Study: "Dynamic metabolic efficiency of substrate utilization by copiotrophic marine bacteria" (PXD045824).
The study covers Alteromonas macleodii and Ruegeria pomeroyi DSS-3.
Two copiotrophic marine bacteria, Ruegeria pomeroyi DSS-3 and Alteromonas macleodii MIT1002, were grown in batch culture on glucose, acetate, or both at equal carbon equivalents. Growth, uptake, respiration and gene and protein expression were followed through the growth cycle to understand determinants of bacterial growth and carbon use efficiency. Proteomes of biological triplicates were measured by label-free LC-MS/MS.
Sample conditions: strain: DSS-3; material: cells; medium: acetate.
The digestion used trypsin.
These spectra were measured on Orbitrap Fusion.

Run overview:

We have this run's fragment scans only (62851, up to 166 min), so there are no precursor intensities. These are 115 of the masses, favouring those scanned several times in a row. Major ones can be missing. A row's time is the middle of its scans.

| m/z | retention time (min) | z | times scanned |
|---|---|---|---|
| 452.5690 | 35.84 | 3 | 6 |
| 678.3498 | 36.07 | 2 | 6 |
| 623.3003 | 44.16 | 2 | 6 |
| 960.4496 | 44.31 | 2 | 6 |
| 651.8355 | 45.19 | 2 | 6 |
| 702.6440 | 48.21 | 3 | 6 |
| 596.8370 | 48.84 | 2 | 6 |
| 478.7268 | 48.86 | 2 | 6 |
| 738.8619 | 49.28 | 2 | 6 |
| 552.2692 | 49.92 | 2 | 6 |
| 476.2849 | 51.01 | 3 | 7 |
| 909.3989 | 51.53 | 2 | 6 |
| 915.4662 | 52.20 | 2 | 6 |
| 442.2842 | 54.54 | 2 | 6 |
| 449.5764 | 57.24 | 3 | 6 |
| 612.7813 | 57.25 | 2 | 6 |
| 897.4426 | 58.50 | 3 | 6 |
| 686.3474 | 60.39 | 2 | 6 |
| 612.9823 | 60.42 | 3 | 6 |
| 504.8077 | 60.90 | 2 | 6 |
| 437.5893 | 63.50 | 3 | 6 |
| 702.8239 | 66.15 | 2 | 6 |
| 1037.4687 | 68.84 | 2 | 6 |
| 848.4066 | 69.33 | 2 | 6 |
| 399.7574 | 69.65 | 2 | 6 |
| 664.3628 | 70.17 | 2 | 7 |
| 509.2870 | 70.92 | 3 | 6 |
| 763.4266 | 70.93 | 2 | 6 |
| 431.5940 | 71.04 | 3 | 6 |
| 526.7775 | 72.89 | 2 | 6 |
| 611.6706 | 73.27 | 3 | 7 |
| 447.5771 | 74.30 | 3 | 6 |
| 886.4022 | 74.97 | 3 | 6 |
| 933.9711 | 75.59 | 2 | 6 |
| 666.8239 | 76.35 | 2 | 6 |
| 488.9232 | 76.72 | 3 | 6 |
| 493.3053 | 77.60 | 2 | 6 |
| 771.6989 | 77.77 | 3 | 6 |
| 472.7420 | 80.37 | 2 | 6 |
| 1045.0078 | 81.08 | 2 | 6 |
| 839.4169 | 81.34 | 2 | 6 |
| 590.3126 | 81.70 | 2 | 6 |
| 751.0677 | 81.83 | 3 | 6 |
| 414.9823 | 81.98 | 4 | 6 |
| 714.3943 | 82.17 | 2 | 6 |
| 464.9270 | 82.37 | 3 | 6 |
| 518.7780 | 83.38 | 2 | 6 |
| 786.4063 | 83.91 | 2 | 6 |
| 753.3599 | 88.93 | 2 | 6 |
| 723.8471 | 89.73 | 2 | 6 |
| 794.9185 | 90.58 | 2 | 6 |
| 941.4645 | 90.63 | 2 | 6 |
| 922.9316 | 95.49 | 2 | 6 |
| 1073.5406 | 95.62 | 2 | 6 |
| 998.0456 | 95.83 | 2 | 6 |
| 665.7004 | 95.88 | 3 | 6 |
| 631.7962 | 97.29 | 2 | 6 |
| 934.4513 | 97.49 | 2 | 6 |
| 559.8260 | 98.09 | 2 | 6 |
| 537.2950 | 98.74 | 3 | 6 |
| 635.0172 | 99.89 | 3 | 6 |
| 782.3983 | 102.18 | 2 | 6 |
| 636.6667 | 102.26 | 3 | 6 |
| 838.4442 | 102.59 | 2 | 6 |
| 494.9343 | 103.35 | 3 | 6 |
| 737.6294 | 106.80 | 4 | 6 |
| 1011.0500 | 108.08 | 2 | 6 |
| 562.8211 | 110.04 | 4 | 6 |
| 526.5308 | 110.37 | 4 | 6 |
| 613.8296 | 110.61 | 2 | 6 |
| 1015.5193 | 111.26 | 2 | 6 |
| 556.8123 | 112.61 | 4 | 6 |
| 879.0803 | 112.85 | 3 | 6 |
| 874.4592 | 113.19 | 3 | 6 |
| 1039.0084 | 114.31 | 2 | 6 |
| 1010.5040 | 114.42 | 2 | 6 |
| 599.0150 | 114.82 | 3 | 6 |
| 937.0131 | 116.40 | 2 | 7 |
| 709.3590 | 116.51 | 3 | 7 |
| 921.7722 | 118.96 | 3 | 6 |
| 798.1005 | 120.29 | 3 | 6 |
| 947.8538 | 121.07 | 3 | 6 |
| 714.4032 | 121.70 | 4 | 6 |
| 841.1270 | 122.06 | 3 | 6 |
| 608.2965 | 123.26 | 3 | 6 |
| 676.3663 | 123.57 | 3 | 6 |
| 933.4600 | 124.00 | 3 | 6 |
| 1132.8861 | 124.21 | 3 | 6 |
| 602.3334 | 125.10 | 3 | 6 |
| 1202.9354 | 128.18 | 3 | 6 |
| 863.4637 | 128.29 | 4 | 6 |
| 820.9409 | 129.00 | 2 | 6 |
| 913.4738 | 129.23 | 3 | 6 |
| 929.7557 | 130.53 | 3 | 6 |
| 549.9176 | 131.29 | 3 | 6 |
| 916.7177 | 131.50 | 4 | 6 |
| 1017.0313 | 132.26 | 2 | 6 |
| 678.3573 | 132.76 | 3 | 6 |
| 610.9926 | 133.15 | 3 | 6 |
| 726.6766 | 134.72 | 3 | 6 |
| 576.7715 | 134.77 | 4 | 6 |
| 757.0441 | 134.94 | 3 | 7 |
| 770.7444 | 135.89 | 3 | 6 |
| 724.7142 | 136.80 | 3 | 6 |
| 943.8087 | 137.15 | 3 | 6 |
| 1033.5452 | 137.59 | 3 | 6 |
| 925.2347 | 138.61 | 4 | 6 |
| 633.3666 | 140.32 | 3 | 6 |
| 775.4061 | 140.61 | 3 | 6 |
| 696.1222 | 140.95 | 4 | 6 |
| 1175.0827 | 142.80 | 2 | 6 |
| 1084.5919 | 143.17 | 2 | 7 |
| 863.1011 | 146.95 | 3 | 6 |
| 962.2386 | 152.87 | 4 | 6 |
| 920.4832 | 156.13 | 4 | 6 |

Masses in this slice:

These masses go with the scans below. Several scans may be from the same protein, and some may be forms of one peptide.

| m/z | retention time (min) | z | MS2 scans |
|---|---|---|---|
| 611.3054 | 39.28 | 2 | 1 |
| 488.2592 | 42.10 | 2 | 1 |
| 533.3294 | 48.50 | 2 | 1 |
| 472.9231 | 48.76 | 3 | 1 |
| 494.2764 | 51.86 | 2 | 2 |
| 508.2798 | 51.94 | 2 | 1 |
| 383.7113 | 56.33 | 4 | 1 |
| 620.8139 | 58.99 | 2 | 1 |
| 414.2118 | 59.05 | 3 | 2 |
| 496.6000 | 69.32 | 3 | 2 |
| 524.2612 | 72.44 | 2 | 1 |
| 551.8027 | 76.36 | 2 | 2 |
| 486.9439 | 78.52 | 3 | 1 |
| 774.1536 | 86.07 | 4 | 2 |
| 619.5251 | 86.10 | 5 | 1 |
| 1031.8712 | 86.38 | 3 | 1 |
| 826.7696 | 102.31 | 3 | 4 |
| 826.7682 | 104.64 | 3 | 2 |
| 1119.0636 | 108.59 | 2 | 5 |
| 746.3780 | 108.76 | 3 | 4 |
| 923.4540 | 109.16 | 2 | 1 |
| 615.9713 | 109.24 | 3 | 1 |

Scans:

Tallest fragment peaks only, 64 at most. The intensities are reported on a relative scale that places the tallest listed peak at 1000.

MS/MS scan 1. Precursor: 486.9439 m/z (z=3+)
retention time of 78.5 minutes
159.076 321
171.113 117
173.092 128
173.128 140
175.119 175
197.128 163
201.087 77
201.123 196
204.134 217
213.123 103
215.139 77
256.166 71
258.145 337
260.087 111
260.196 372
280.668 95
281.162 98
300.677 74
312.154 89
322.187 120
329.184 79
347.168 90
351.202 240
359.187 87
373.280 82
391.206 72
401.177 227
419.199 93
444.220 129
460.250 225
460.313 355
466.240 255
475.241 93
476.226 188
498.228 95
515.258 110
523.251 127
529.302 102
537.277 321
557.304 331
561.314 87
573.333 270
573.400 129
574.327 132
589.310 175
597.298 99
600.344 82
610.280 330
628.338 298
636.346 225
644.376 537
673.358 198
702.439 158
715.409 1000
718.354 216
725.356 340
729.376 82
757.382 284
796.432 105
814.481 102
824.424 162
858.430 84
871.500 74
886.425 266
Suggested sequence: LSRAEAEEISILK
P(correct): 99%
Close rivals: -
Assignments:
173.128: a2
201.123: b2
260.196: y2
373.280: y3
444.220: int. SRAE
460.313: y4
557.304: b5
573.400: y5
600.344: a6
628.338: b6
702.439: y6
757.382: b7
858.430: a8
886.425: b8
Looks chimeric with: TGVAALLRGD/2 at m/z 486.78, with b2 159.076, b3 258.145, b4 329.184, y3 347.168, y4 460.250, y5 573.333, y6 644.376, y7 715.409, y8 814.481, y9 871.500

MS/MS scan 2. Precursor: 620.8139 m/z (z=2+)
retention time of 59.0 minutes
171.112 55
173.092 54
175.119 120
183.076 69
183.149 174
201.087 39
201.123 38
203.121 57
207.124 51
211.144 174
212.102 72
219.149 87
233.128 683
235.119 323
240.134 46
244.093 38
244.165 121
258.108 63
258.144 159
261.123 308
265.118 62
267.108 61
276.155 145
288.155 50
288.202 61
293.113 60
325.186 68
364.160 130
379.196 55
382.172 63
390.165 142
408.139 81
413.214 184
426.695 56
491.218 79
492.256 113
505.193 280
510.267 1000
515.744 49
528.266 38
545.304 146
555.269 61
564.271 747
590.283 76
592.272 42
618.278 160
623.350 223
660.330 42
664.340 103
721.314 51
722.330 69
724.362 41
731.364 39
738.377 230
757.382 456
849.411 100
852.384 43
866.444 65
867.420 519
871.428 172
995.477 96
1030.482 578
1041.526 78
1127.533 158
Suggested sequence: IPYEDIPHEK
P(correct): 99%
Close rivals: -
Assignments:
183.149: a2
207.124: int. PH-CO
211.144: b2
233.128: int. PY-CO
235.119: int. PH
258.144: y2-H2O
261.123: int. PY
265.118: int. YE-CO
267.108: int. HE
276.155: y2
293.113: int. YE
364.160: int. PHE
390.165: int. PYE
408.139: int. YED
413.214: y3
492.256: y4-H2O
505.193: int. PYED
510.267: y4
515.744: y8^2
555.269: y9-H2O^2
564.271: y9^2
590.283: a5
618.278: b5
623.350: y5
731.364: b6
738.377: y6
849.411: y7-H2O
867.420: y7
1030.482: y8
1127.533: y9

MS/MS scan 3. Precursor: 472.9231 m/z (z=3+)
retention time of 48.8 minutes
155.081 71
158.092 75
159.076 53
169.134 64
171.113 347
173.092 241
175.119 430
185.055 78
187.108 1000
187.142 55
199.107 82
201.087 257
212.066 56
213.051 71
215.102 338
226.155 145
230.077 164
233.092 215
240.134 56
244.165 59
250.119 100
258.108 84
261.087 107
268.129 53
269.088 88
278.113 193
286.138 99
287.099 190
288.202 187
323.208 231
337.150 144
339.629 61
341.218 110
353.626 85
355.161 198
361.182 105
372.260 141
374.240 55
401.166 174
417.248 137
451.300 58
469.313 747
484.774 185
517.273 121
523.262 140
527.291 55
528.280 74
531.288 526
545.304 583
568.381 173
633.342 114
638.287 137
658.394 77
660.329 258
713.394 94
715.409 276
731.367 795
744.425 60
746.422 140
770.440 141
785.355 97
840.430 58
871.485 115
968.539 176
Suggested sequence: no reliable match
Seems to contain ions of: AVYNPTSDVPPKK/3 at m/z 472.59, with b2 171.113, y3 372.260, y4 469.313, y5 568.381, y7 770.440, y8 871.485, y9 968.539

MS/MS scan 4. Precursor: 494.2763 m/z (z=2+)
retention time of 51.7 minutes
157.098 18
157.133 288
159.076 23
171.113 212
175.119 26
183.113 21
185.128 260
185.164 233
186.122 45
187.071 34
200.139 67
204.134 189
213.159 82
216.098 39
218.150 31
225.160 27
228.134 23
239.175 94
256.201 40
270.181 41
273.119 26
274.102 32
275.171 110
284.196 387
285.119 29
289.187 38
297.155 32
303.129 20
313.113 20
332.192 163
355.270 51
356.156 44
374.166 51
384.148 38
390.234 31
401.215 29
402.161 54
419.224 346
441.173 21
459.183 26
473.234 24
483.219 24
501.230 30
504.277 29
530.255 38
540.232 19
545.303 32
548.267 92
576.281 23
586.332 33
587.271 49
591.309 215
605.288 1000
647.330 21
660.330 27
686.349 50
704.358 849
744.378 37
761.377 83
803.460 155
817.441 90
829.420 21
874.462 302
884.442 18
Suggested sequence: LGIVGESGAGK
P(correct): 99%
Close rivals: -
Assignments:
157.098: int. VG
159.076: int. GE-CO
171.113: b2
185.164: int. IV-CO
186.122: y2-H2O
187.071: int. GE
204.134: y2
213.159: int. IV
216.098: int. SGA
256.201: a3
270.181: int. GIV
273.119: int. SGAG
274.102: int. GES
275.171: y3
284.196: b3
332.192: y4
401.215: y5-H2O
419.224: y5
530.255: y6-H2O
548.267: y6
605.288: y7
686.349: y8-H2O
704.358: y8
817.441: y9
874.462: y10
Looks chimeric with: ALVLSNTAAK/2 at m/z 494.30, with b2 185.128, y2 218.150, y3 289.187, y4 390.234, y5 504.277, y6 591.309, y8 803.460

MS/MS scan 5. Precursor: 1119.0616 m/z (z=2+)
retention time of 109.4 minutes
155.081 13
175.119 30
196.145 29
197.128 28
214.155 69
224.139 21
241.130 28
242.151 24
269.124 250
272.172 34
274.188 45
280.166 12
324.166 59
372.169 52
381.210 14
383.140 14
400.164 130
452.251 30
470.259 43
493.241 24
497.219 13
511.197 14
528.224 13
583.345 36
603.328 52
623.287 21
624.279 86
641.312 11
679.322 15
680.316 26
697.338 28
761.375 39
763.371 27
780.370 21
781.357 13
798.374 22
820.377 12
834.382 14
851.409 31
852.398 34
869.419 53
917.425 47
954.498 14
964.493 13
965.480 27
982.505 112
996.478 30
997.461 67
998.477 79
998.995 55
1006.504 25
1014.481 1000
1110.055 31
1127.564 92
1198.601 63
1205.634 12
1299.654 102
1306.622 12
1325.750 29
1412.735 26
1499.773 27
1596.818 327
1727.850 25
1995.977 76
Suggested sequence: QIPGNMPSLTAIPPGC(cam)PFSPR
P(correct): 99%
Close rivals: -
Assignments:
155.081: int. PG
175.119: y1
214.155: a2
224.139: b2-H2O
242.151: b2
269.124: int. PGN
272.172: y2
400.164: int. PGNM
470.259: int. PSLTA
493.241: b5-NH3
497.219: int. PGNMP
583.345: int. PSLTAI
603.328: y5
624.279: b6-NH3
641.312: b6
820.377: y7
917.425: y8
996.478: y9-H2O
997.461: y9-NH3
1014.481: y9
1110.055: prec-H2O^2
1127.564: y10
1198.601: y11
1205.634: b12-H2O
1299.654: y12
1412.735: y13
1499.773: y14
1596.818: y15
1727.850: y16
1995.977: y19

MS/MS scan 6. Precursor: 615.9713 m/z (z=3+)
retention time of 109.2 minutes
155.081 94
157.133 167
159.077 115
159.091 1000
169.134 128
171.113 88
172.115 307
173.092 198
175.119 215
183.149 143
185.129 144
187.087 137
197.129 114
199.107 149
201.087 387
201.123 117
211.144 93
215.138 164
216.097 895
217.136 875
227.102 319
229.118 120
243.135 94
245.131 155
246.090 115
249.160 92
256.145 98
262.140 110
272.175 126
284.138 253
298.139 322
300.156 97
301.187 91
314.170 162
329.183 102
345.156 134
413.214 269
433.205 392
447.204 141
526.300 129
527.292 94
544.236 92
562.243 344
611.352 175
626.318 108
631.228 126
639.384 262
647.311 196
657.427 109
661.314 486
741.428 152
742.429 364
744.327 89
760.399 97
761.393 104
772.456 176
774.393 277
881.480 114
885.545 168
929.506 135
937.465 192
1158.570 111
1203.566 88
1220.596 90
Suggested sequence: TNIPEAPWYIVEGNDK
P(correct): 99%
Close rivals: -
Assignments:
159.091: Imm-W
216.097: b2
262.140: y2
298.139: int. PEA
301.187: a3
329.183: b3
433.205: y4
447.204: int. PWY
544.236: y5-H2O
562.243: y5
626.318: b6
661.314: y6
774.393: y7
937.465: y8
1203.566: y10-NH3
1220.596: y10

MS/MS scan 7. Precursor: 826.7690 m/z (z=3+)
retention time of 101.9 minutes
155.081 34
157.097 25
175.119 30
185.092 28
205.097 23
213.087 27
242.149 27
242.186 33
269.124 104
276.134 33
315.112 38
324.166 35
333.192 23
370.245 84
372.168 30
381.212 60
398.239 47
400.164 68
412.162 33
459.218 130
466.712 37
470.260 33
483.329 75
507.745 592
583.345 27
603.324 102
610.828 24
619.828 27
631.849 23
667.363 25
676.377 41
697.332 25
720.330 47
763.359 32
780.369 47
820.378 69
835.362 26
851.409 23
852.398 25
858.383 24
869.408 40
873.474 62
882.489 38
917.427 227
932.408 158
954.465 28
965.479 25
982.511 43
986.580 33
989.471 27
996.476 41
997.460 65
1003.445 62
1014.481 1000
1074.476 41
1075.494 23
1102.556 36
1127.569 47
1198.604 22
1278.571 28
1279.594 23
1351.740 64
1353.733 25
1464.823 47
Relative to scan 5, this peptide measures about 241.18 Da heavier. The peaks in common include that scan's y1, y5, y7, y8, y9, y10 and y11. Moved by the same mass: scan 5's b2 to 483.329 (b4 here), b6 to 882.489 (b8 here).
Suggested sequence: LKQIPGNMPSLTAIPPGC(cam)PFSPR
P(correct): 99%
Close rivals: -
Assignments:
155.081: int. PG
157.097: int. PS-CO
175.119: y1
185.092: int. PS
242.149: int. QI
242.186: b2
269.124: int. PGN
315.112: int. PGC(cam)
370.245: b3
400.164: int. PGNM
412.162: int. PPGC(cam)
459.218: y8^2
470.260: int. PSLTA
483.329: b4
507.745: y9^2
583.345: int. PSLTAI
603.324: y5
631.849: b12-H2O^2
667.363: b13-H2O^2
676.377: b13^2
763.359: y6
820.378: y7
882.489: b8
917.427: y8
996.476: y9-H2O
997.460: y9-NH3
1014.481: y9
1127.569: y10
1198.604: y11
1351.740: b13
1464.823: b14

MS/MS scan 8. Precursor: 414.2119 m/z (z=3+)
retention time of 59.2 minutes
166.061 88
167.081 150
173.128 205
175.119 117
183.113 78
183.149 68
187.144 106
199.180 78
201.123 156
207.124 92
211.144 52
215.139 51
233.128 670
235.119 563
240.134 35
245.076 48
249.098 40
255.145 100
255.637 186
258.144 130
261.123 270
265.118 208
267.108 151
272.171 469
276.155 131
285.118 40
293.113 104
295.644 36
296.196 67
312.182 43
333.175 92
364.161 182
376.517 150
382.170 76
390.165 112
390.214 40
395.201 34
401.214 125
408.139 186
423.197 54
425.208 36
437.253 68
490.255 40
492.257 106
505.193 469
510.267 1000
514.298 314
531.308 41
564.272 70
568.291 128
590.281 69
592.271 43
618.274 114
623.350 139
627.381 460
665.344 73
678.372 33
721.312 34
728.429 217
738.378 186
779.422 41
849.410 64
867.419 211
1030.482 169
Same neutral mass as scan 2, at another charge and at about the same time. Recurring here: that scan's b5, y2, y4, y5, y6, y7, y8 and y9^2.
Suggested sequence: IPYEDIPHEK
P(correct): 99%
Close rivals: -
Assignments:
183.149: a2
211.144: b2
255.637: y4^2
258.144: y2-H2O
276.155: y2
312.182: y5^2
364.161: int. PHE
376.517: y9^3
390.165: int. PYE
395.201: y3-H2O
408.139: int. YED
425.208: y7-H2O^2
492.257: y4-H2O
505.193: int. PYED
510.267: y4
564.272: y9^2
590.281: a5
618.274: b5
623.350: y5
738.378: y6
849.410: y7-H2O
867.419: y7
1030.482: y8

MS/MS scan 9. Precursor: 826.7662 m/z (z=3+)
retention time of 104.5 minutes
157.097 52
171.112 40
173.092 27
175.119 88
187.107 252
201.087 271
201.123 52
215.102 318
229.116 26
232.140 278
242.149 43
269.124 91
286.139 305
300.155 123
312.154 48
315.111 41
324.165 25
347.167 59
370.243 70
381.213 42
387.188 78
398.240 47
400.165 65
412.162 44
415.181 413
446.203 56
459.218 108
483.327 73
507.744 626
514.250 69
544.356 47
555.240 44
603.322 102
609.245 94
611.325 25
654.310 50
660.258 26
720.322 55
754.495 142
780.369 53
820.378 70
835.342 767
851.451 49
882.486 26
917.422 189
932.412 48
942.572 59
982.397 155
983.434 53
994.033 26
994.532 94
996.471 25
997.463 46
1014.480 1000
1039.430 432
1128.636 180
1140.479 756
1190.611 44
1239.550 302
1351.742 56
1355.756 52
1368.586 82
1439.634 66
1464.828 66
Same precursor as scan 7, but 3 min later. The peaks in common include scan 7's b14, y1, y5, y7, y8, y8^2, y9 and y9^2.
Suggested sequence: LKQIPGNMPSLTAIPPGC(cam)PFSPR
P(correct): 90%
Close rivals: -
Assignments:
175.119: y1
269.124: int. PGN
315.111: int. PGC(cam)
370.243: b3
400.165: int. PGNM
412.162: int. PPGC(cam)
459.218: y8^2
483.327: b4
507.744: y9^2
603.322: y5
820.378: y7
882.486: b8
917.422: y8
996.471: y9-H2O
997.463: y9-NH3
1014.480: y9
1351.742: b13
1464.828: b14
Looks chimeric with: DVAEVTGFPEMMDGR/2 at m/z 827.37, with b2 215.102, y2 232.140, b3 286.139, y3 347.167, b4 415.181, b5 514.250, y5 609.245, y7 835.342, y9 1039.430, y10 1140.479, y11 1239.550, y12 1368.586, y13 1439.634

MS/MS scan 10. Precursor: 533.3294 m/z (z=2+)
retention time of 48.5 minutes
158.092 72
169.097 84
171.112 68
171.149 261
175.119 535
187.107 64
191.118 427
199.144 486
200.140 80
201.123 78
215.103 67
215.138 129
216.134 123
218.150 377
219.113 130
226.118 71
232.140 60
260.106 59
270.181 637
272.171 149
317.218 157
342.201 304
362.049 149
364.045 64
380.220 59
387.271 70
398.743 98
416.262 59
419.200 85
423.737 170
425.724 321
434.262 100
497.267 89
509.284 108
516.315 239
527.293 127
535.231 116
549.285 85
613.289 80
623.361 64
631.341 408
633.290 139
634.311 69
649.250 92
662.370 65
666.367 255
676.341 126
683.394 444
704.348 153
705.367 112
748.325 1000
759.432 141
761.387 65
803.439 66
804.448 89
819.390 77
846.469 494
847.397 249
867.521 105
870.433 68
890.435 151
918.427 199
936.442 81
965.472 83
Suggested sequence: VVALPAPSRR
P(correct): 90%
Close rivals: -
Assignments:
158.092: y1-NH3
171.149: a2
175.119: y1
199.144: b2
270.181: b3
342.201: y6^2
398.743: y7^2
434.262: y8^2
509.284: int. PAPSR
666.367: y6-NH3
683.394: y6
867.521: y8
Looks chimeric with: VDDRFDVAK/2 at m/z 532.77, with b2 215.103, y2 218.150, y3 317.218, b6 748.325, b7 847.397, b8 918.427, y8 965.472

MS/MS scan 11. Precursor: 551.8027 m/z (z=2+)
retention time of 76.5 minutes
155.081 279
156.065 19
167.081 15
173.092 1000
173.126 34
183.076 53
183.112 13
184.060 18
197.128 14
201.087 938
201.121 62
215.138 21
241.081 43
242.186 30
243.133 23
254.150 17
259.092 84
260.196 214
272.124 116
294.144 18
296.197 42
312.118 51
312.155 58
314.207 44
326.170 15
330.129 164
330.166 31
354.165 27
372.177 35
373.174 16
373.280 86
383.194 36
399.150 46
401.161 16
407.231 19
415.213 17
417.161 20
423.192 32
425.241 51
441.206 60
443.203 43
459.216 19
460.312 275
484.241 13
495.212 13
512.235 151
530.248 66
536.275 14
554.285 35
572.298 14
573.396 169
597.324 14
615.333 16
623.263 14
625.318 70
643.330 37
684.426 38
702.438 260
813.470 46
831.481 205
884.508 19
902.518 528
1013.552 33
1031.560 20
Relative to scan 1, this peptide measures about 356.22 Da lighter. Shared peaks include scan 1's y2, y3, y4, y5 and y6. Moved by the same mass: that scan's b5 to 201.087 (b2 here), b6 to 272.124 (b3 here).
Suggested sequence: AEAEEISILK
P(correct): 99%
Close rivals: -
Assignments:
173.092: a2
183.076: b2-H2O
183.112: int. IS-H2O
201.087: b2
201.121: int. IS
215.138: int. EI-CO
241.081: int. EE-H2O
242.186: y2-H2O
243.133: int. EI
259.092: int. EE
260.196: y2
272.124: b3
296.197: int. ISI-H2O
312.118: int. EAE-H2O
312.155: int. EIS-H2O
314.207: int. ISI
330.129: int. EAE
330.166: int. EIS
354.165: int. EEI-H2O
372.177: int. EEI
373.280: y3
460.312: y4
573.396: y5
684.426: y6-H2O
702.438: y6
813.470: y7-H2O
831.481: y7
884.508: y8-H2O
902.518: y8
1013.552: y9-H2O
1031.560: y9

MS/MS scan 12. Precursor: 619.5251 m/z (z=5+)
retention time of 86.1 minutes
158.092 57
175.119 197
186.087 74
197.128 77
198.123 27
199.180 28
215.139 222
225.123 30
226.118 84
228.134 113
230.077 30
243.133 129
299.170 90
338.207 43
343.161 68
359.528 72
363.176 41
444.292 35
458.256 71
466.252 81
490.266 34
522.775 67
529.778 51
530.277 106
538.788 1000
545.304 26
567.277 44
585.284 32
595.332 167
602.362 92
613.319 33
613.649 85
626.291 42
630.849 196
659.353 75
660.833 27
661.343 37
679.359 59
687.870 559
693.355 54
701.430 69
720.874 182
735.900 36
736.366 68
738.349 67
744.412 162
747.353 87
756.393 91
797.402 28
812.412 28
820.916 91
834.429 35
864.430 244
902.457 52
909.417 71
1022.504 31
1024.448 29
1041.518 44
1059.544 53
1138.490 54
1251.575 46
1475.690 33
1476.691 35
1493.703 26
Suggested sequence: EIINDPQHPYTQGLINALPQQTRPGHR
P(correct): 90%
Close rivals: -
Assignments:
158.092: y1-NH3
175.119: y1
186.087: int. QG
198.123: int. PQ-CO
215.139: a2
225.123: b2-H2O
226.118: int. PQ
228.134: int. IN
230.077: int. ND
243.133: b2
299.170: int. QGL
338.207: b3-H2O
343.161: int. IND
359.528: y9^3
363.176: int. PQH
466.252: y4
490.266: y8^2
529.778: y9-H2O^2
530.277: y9-NH3^2
538.788: y9^2
567.277: b5-H2O
585.284: b5
595.332: y10^2
630.849: y11^2
679.359: y12-NH3^2
687.870: y12^2
735.900: y13-NH3^2
738.349: b13-H2O^2
744.412: y13^2
747.353: b13^2
834.429: y7-NH3
1059.544: y9-NH3
1475.690: b13-H2O
1476.691: b13-H2O M+1
1493.703: b13
Looks chimeric with: KITDPVSGQDIVSAGIVR/3 at m/z 619.01, with y4 444.292, y6 602.362, y7 701.430, b10 1041.518

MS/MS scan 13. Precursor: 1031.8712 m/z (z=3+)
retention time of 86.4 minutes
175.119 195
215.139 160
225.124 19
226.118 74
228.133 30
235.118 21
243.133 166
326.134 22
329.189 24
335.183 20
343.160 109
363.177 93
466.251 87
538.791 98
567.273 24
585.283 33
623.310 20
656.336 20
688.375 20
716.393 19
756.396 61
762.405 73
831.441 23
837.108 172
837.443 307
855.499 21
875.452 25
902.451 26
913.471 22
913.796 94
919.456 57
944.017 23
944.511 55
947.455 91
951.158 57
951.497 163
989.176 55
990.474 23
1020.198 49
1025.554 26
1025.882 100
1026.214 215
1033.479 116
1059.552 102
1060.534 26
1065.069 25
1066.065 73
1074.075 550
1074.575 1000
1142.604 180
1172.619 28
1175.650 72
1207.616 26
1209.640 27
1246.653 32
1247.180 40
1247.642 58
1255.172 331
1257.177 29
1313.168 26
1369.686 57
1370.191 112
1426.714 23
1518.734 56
Same neutral mass as scan 12, at another charge and at about the same time. The peaks in common include scan 12's b2, b5, y1, y4 and y9^2.
Suggested sequence: EIINDPQHPYTQGLINALPQQTRPGHR
P(correct): 90%
Close rivals: -
Assignments:
175.119: y1
215.139: a2
225.124: b2-H2O
226.118: int. PQ
228.133: int. IN
235.118: int. HP
243.133: b2
343.160: int. IND
363.177: int. PQH
466.251: y4
538.791: y9^2
567.273: b5-H2O
585.283: b5
913.471: y24^3
919.456: a8
944.017: y17^2
947.455: b8
951.158: y25^3
951.497: y25^3 M+1
1025.554: y18^2
1065.069: y19-H2O^2
1074.075: y19^2
1074.575: y19^2 M+1
1142.604: y20^2
1172.619: y10-NH3
1246.653: y22-NH3^2
1369.686: y24^2
1370.191: y24^2 M+1

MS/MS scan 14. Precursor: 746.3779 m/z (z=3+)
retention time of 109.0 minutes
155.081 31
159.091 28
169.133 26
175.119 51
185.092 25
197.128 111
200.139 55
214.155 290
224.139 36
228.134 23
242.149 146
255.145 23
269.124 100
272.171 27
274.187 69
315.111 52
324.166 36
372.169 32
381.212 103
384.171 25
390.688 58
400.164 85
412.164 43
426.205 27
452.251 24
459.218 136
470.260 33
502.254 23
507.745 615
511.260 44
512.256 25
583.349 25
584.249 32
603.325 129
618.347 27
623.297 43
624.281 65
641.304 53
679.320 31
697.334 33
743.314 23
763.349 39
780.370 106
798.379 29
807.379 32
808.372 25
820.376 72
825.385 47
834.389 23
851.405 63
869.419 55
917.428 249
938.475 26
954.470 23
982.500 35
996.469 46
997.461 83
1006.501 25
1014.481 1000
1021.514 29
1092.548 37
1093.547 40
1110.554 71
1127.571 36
Same neutral mass as scan 5, at another charge and at about the same time. The peaks in common include scan 5's b6, y1, y2, y5, y7, y8, y9 and y10.
Suggested sequence: QIPGNMPSLTAIPPGC(cam)PFSPR
P(correct): 99%
Close rivals: -
Assignments:
155.081: int. PG
175.119: y1
185.092: int. PS
214.155: a2
224.139: b2-H2O
242.149: b2
255.145: y2-NH3
269.124: int. PGN
272.171: y2
315.111: int. PGC(cam)
400.164: int. PGNM
412.164: int. PPGC(cam)
459.218: y8^2
470.260: int. PSLTA
507.745: y9^2
584.249: int. PGNMPS
603.325: y5
623.297: b6-H2O
624.281: b6-NH3
641.304: b6
763.349: y6
807.379: b8-H2O
808.372: b8-NH3
820.376: y7
825.385: b8
917.428: y8
938.475: b9
996.469: y9-H2O
997.461: y9-NH3
1014.481: y9
1021.514: b10-H2O
1092.548: b11-H2O
1093.547: b11-H2O M+1
1110.554: b11
1127.571: y10

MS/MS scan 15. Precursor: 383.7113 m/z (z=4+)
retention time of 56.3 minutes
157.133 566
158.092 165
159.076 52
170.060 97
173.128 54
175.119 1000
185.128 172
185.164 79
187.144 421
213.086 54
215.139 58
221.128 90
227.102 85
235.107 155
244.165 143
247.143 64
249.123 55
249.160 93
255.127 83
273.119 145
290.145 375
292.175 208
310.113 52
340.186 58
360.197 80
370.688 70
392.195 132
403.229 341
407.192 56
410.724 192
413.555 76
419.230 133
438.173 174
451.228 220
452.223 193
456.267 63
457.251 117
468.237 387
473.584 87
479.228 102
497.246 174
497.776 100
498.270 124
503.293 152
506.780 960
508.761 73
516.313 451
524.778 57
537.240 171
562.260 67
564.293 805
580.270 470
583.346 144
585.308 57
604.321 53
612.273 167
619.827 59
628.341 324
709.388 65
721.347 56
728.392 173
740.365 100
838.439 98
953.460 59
Suggested sequence: IYKDQRPDLLDR
P(correct): 99%
Close rivals: -
Assignments:
158.092: y1-NH3
175.119: y1
213.086: int. PD
249.160: a2
273.119: y2-NH3
290.145: y2
403.229: y3
407.192: int. YKD
419.230: y10^3
473.584: y11^3
497.246: int. DQRP
497.776: y8-H2O^2
498.270: y8-NH3^2
506.780: y8^2
508.761: b8^2
516.313: y4
564.293: y9^2
619.827: y10-NH3^2
628.341: y10^2
728.392: y6

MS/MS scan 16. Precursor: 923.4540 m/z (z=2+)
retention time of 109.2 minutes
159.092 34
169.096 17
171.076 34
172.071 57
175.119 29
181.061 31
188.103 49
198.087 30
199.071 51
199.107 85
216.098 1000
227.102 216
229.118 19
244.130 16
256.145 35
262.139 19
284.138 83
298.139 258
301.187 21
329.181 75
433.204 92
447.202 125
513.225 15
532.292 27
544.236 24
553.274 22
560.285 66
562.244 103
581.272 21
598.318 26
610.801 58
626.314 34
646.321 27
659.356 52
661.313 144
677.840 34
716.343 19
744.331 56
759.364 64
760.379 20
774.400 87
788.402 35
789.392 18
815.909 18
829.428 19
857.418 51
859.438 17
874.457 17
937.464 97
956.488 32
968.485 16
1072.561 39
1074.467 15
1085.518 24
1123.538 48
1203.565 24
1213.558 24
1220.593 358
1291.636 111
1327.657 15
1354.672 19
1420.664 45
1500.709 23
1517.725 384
The same neutral mass as scan 6, in a different charge state and at about the same time. Shared peaks include scan 6's b6, y2, y4, y5, y6, y7, y8 and y10.
Suggested sequence: TNIPEAPWYIVEGNDK
P(correct): 99%
Close rivals: -
Assignments:
159.092: Imm-W
169.096: int. AP
172.071: int. GN
188.103: a2
198.087: b2-H2O
199.071: b2-NH3
199.107: int. PE-CO
216.098: b2
227.102: int. PE
229.118: int. VE
244.130: y2-H2O
256.145: int. PW-CO
262.139: y2
284.138: int. PW
298.139: int. PEA
301.187: a3
329.181: b3
433.204: y4
447.202: int. PWY
544.236: y5-H2O
553.274: y9-H2O^2
560.285: int. PWYI
562.244: y5
581.272: int. PEAPW
598.318: a6
610.801: y10^2
626.314: b6
646.321: y11^2
659.356: int. PWYIV
661.313: y6
744.331: int. PEAPWY
759.364: y13^2
774.400: y7
788.402: int. PWYIVE
815.909: y14^2
937.464: y8
1123.538: y9
1203.565: y10-NH3
1220.593: y10
1291.636: y11
1420.664: y12
1500.709: y13-NH3
1517.725: y13

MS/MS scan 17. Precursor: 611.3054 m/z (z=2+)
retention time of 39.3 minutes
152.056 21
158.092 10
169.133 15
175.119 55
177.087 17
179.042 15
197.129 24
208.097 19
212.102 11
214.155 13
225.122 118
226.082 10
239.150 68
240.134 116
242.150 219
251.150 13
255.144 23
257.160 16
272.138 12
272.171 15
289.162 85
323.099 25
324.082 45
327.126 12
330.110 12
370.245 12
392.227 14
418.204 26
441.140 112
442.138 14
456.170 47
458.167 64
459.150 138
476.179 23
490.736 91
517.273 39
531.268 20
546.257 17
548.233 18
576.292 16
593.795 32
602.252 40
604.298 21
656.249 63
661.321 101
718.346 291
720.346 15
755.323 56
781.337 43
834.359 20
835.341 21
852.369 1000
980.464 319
Suggested sequence: LQKPVAEEQSA plus a sodium ion in place of a proton (+21.982 Da), site not determined
P(correct): 90%
Close rivals: -
Assignments:
169.133: int. PV-CO
177.087: y2
197.129: int. PV
214.155: a2
225.122: b2-NH3
242.150: b2
257.160: int. QK
370.245: b3
456.170: y4
490.736: y9^2
546.257: y10-NH3^2
548.233: int. PVAEE(na)
656.249: y6
755.323: y7
834.359: y8-H2O
835.341: y8-NH3
852.369: y8
980.464: y9

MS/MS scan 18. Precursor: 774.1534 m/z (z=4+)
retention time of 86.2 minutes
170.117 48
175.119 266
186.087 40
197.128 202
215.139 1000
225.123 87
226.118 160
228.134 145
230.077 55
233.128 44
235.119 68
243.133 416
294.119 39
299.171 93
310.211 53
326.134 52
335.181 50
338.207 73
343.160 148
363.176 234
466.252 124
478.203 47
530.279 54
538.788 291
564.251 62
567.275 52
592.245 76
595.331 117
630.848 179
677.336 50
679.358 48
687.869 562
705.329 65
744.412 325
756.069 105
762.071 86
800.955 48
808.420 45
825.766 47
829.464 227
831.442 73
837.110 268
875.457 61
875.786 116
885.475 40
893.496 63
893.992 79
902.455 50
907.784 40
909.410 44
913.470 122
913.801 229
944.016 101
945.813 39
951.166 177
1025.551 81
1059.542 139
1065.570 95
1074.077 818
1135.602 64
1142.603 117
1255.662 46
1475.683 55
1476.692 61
The same neutral mass as scan 12, in a different charge state and at about the same time. Recurring here: scan 12's b2, y1, y4, y9^2, y10^2, y11^2, y12^2 and y13^2.
Suggested sequence: EIINDPQHPYTQGLINALPQQTRPGHR
P(correct): 99%
Close rivals: -
Assignments:
175.119: y1
186.087: int. QG
215.139: a2
225.123: b2-H2O
226.118: int. PQ
228.134: int. IN
230.077: int. ND
235.119: int. HP
243.133: b2
299.171: int. QGL
338.207: b3-H2O
343.160: int. IND
363.176: int. PQH
466.252: y4
478.203: int. DPQH
530.279: y9-NH3^2
538.788: y9^2
567.275: b5-H2O
595.331: y10^2
630.848: y11^2
679.358: y12-NH3^2
687.869: y12^2
744.412: y13^2
762.071: y20^3
800.955: y14^2
829.464: y15^2
837.110: y22^3
875.457: y23^3
875.786: y23^3 M+1
893.496: y16^2
893.992: y16^2 M+1
913.470: y24^3
913.801: y24^3 M+1
944.016: y17^2
951.166: y25^3
1025.551: y18^2
1059.542: y9-NH3
1065.570: y19-NH3^2
1074.077: y19^2
1142.603: y20^2
1475.683: b13-H2O
1476.692: b13-H2O M+1

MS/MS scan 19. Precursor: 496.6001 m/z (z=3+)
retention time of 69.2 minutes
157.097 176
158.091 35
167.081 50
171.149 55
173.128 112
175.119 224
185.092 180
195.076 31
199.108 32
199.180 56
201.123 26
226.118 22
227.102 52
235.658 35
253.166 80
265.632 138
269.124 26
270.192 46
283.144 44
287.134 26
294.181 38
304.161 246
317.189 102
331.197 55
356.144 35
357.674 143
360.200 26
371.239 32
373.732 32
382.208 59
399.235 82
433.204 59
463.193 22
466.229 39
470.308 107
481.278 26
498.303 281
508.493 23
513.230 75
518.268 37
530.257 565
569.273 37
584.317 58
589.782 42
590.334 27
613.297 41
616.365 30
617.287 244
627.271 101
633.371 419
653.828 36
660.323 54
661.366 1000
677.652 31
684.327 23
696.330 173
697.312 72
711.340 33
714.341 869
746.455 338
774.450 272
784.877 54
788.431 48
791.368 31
Suggested sequence: LREVYIPSPEER
P(correct): 99%
Close rivals: -
Assignments:
157.097: int. PS-CO
158.091: y1-NH3
167.081: int. PS-H2O
175.119: y1
185.092: int. PS
199.108: int. PE-CO
227.102: int. PE
253.166: b2-NH3
265.632: y4^2
270.192: b2
287.134: y2-NH3
304.161: y2
356.144: int. PEE
357.674: y6^2
371.239: a3
382.208: b3-NH3
399.235: b3
433.204: y3
470.308: a4
481.278: b4-NH3
498.303: b4
513.230: y4-NH3
530.257: y4
617.287: y5
633.371: a5
661.366: b5
696.330: y6-H2O
697.312: y6-NH3
714.341: y6
746.455: a6
774.450: b6

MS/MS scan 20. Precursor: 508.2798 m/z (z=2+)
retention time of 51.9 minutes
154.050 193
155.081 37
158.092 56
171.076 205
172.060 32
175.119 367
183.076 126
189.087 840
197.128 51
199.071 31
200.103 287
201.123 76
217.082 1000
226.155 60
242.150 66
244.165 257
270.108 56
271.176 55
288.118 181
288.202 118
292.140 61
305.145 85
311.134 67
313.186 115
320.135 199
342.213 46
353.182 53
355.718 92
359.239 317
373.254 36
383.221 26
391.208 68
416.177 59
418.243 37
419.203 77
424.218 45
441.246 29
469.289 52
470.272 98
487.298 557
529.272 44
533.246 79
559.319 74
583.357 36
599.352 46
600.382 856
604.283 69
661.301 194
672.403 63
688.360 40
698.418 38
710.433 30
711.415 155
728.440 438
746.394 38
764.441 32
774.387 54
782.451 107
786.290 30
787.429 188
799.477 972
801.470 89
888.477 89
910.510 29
Suggested sequence: SEAQLQAIR
P(correct): 99%
Close rivals: -
Assignments:
158.092: y1-NH3
175.119: y1
189.087: a2
199.071: b2-H2O
200.103: int. AQ
217.082: b2
242.150: int. QL
270.108: b3-H2O
271.176: y2-NH3
288.118: b3
288.202: y2
313.186: int. AQL
342.213: y3-NH3
359.239: y3
416.177: b4
441.246: int. AQLQ
469.289: y4-H2O
470.272: y4-NH3
487.298: y4
583.357: y5-NH3
600.382: y5
711.415: y6-NH3
728.440: y6
782.451: y7-NH3
799.477: y7
910.510: y8-H2O

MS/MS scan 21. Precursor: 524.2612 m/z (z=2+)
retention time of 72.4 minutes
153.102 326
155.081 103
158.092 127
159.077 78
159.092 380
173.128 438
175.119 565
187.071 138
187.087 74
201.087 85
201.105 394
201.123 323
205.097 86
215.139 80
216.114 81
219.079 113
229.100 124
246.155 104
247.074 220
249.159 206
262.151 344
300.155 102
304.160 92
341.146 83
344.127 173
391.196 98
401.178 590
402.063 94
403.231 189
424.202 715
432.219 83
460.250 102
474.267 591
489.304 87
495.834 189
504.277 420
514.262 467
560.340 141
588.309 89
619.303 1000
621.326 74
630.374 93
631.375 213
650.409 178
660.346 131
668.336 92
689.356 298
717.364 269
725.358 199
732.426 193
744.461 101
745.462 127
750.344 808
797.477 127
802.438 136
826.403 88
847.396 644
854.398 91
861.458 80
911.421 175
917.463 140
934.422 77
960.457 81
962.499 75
Suggested sequence: LSPMDLESR
P(correct): 99%
Close rivals: -
Assignments:
158.092: y1-NH3
173.128: a2
175.119: y1
201.123: b2
262.151: y2
344.127: int. PMD
391.196: y3
424.202: y7^2
504.277: y4
619.303: y5
750.344: y6
847.396: y7
934.422: y8

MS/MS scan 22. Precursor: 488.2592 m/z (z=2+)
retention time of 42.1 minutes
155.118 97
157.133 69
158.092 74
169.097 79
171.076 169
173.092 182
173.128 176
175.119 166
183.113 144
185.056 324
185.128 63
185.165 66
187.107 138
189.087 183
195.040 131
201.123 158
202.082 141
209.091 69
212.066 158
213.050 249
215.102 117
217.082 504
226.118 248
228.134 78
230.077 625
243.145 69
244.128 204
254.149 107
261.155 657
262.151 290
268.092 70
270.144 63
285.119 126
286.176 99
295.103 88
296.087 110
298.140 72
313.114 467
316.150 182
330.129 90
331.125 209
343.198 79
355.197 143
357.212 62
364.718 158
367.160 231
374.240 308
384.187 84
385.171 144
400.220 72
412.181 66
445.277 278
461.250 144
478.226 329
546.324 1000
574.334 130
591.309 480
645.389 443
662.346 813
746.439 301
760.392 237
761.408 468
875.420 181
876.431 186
Suggested sequence: DNTVTALNK
P(correct): 99%
Close rivals: -
Assignments:
202.082: a2
212.066: b2-H2O
213.050: b2-NH3
230.077: b2
243.145: y2-H2O
244.128: y2-NH3
261.155: y2
286.176: int. TAL
313.114: b3-H2O
331.125: b3
357.212: y3-NH3
364.718: y7-H2O^2
374.240: y3
400.220: int. TALN
412.181: b4-H2O
445.277: y4
546.324: y5
645.389: y6
746.439: y7
Looks chimeric with: VDDALNATR/2 at m/z 487.75, with y1 175.119, b2 215.102, b3 330.129, y4 461.250, y5 574.334, y7 760.392, y8 875.420

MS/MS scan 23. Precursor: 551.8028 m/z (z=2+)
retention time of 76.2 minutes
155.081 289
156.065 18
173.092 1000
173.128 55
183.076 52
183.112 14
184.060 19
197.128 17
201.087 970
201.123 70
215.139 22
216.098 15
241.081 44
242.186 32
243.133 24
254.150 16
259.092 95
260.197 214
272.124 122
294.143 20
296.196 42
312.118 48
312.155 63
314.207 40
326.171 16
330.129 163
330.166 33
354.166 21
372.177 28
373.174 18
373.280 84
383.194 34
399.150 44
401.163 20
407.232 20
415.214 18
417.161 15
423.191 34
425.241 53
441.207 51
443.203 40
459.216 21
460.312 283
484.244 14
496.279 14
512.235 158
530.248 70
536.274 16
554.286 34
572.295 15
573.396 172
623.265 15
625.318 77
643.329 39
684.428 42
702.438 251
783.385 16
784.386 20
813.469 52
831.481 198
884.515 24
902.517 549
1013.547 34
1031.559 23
The same precursor as scan 11 and at about the same time. Shared peaks include that scan's y2, y3, y4, y5, y6, y7, y8 and y9.
Suggested sequence: AEAEEISILK
P(correct): 99%
Close rivals: -
Assignments:
173.092: a2
173.128: int. IS-CO
183.076: b2-H2O
183.112: int. IS-H2O
201.087: b2
201.123: int. IS
215.139: int. EI-CO
241.081: int. EE-H2O
242.186: y2-H2O
243.133: int. EI
259.092: int. EE
260.197: y2
272.124: b3
296.196: int. ISI-H2O
312.118: int. EAE-H2O
312.155: int. EIS-H2O
314.207: int. ISI
330.129: int. EAE
330.166: int. EIS
354.166: int. EEI-H2O
372.177: int. EEI
373.174: a4
373.280: y3
401.163: b4
460.312: y4
573.396: y5
684.428: y6-H2O
702.438: y6
813.469: y7-H2O
831.481: y7
884.515: y8-H2O
902.517: y8
1013.547: y9-H2O
1031.559: y9

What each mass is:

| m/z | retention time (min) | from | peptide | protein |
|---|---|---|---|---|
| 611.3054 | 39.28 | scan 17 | LQKPVAEEQSA + a sodium ion in place of a proton (+21.982 Da) (site open) | Oligopeptide/dipeptide ABC transporter, ATP-binding protein (Q5LLY8) |
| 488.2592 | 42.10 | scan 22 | DNTVTALNK | Oligopeptide/dipeptide ABC transporter, ATP-binding protein (Q5LLY8) |
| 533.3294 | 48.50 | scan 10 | VVALPAPSRR | SPO0224 |
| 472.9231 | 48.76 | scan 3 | unassigned | - |
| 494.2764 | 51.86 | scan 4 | LGIVGESGAGK | Oligopeptide/dipeptide ABC transporter, ATP-binding protein (Q5LLY8) |
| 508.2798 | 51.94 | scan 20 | SEAQLQAIR | Oligopeptide/dipeptide ABC transporter, ATP-binding protein (Q5LLY8) |
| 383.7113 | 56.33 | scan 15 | IYKDQRPDLLDR | SPO0224 |
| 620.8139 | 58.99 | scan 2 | IPYEDIPHEK | SPO0224 |
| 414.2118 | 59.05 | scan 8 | IPYEDIPHEK | SPO0224 |
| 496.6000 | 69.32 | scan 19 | LREVYIPSPEER | Oligopeptide/dipeptide ABC transporter, ATP-binding protein (Q5LLY8) |
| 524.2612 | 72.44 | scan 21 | LSPMDLESR | SPO0224 |
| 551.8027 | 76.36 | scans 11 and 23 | AEAEEISILK | Oligopeptide/dipeptide ABC transporter, ATP-binding protein (Q5LLY8) |
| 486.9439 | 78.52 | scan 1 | LSRAEAEEISILK | Oligopeptide/dipeptide ABC transporter, ATP-binding protein (Q5LLY8) |
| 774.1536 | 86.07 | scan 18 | EIINDPQHPYTQGLINALPQQTRPGHR | Oligopeptide/dipeptide ABC transporter, ATP-binding protein (Q5LLY8) |
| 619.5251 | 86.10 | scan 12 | EIINDPQHPYTQGLINALPQQTRPGHR | Oligopeptide/dipeptide ABC transporter, ATP-binding protein (Q5LLY8) |
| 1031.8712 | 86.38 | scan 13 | EIINDPQHPYTQGLINALPQQTRPGHR | Oligopeptide/dipeptide ABC transporter, ATP-binding protein (Q5LLY8) |
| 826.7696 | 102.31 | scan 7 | LKQIPGNMPSLTAIPPGC(cam)PFSPR | Oligopeptide/dipeptide ABC transporter, ATP-binding protein (Q5LLY8) |
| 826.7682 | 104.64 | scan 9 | LKQIPGNMPSLTAIPPGC(cam)PFSPR | Oligopeptide/dipeptide ABC transporter, ATP-binding protein (Q5LLY8) |
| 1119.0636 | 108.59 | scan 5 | QIPGNMPSLTAIPPGC(cam)PFSPR | Oligopeptide/dipeptide ABC transporter, ATP-binding protein (Q5LLY8) |
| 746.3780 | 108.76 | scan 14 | QIPGNMPSLTAIPPGC(cam)PFSPR | Oligopeptide/dipeptide ABC transporter, ATP-binding protein (Q5LLY8) |
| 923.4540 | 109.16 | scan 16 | TNIPEAPWYIVEGNDK | SPO0224 |
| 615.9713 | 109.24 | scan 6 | TNIPEAPWYIVEGNDK | SPO0224 |

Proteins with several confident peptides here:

- Scans 1, 4, 5, 7, 9, 11, 12, 13, 14, 17, 18, 19, 20, 22 and 23: 10 peptides of Oligopeptide/dipeptide ABC transporter, ATP-binding protein (SPO3777, Q5LLY8). These scans cover residues 29-37, 48-58, 91-99, 134-158, 252-301 and 332-342 of its 342 residues.
- Scans 2, 6, 8, 10, 15, 16 and 21: 5 peptides of NDP-polyphosphate phosphotransferase 1 (SPO0224, Q5LX16). These scans cover residues 41-52, 110-119, 214-222, 239-254 and 269-278 of its 305 residues.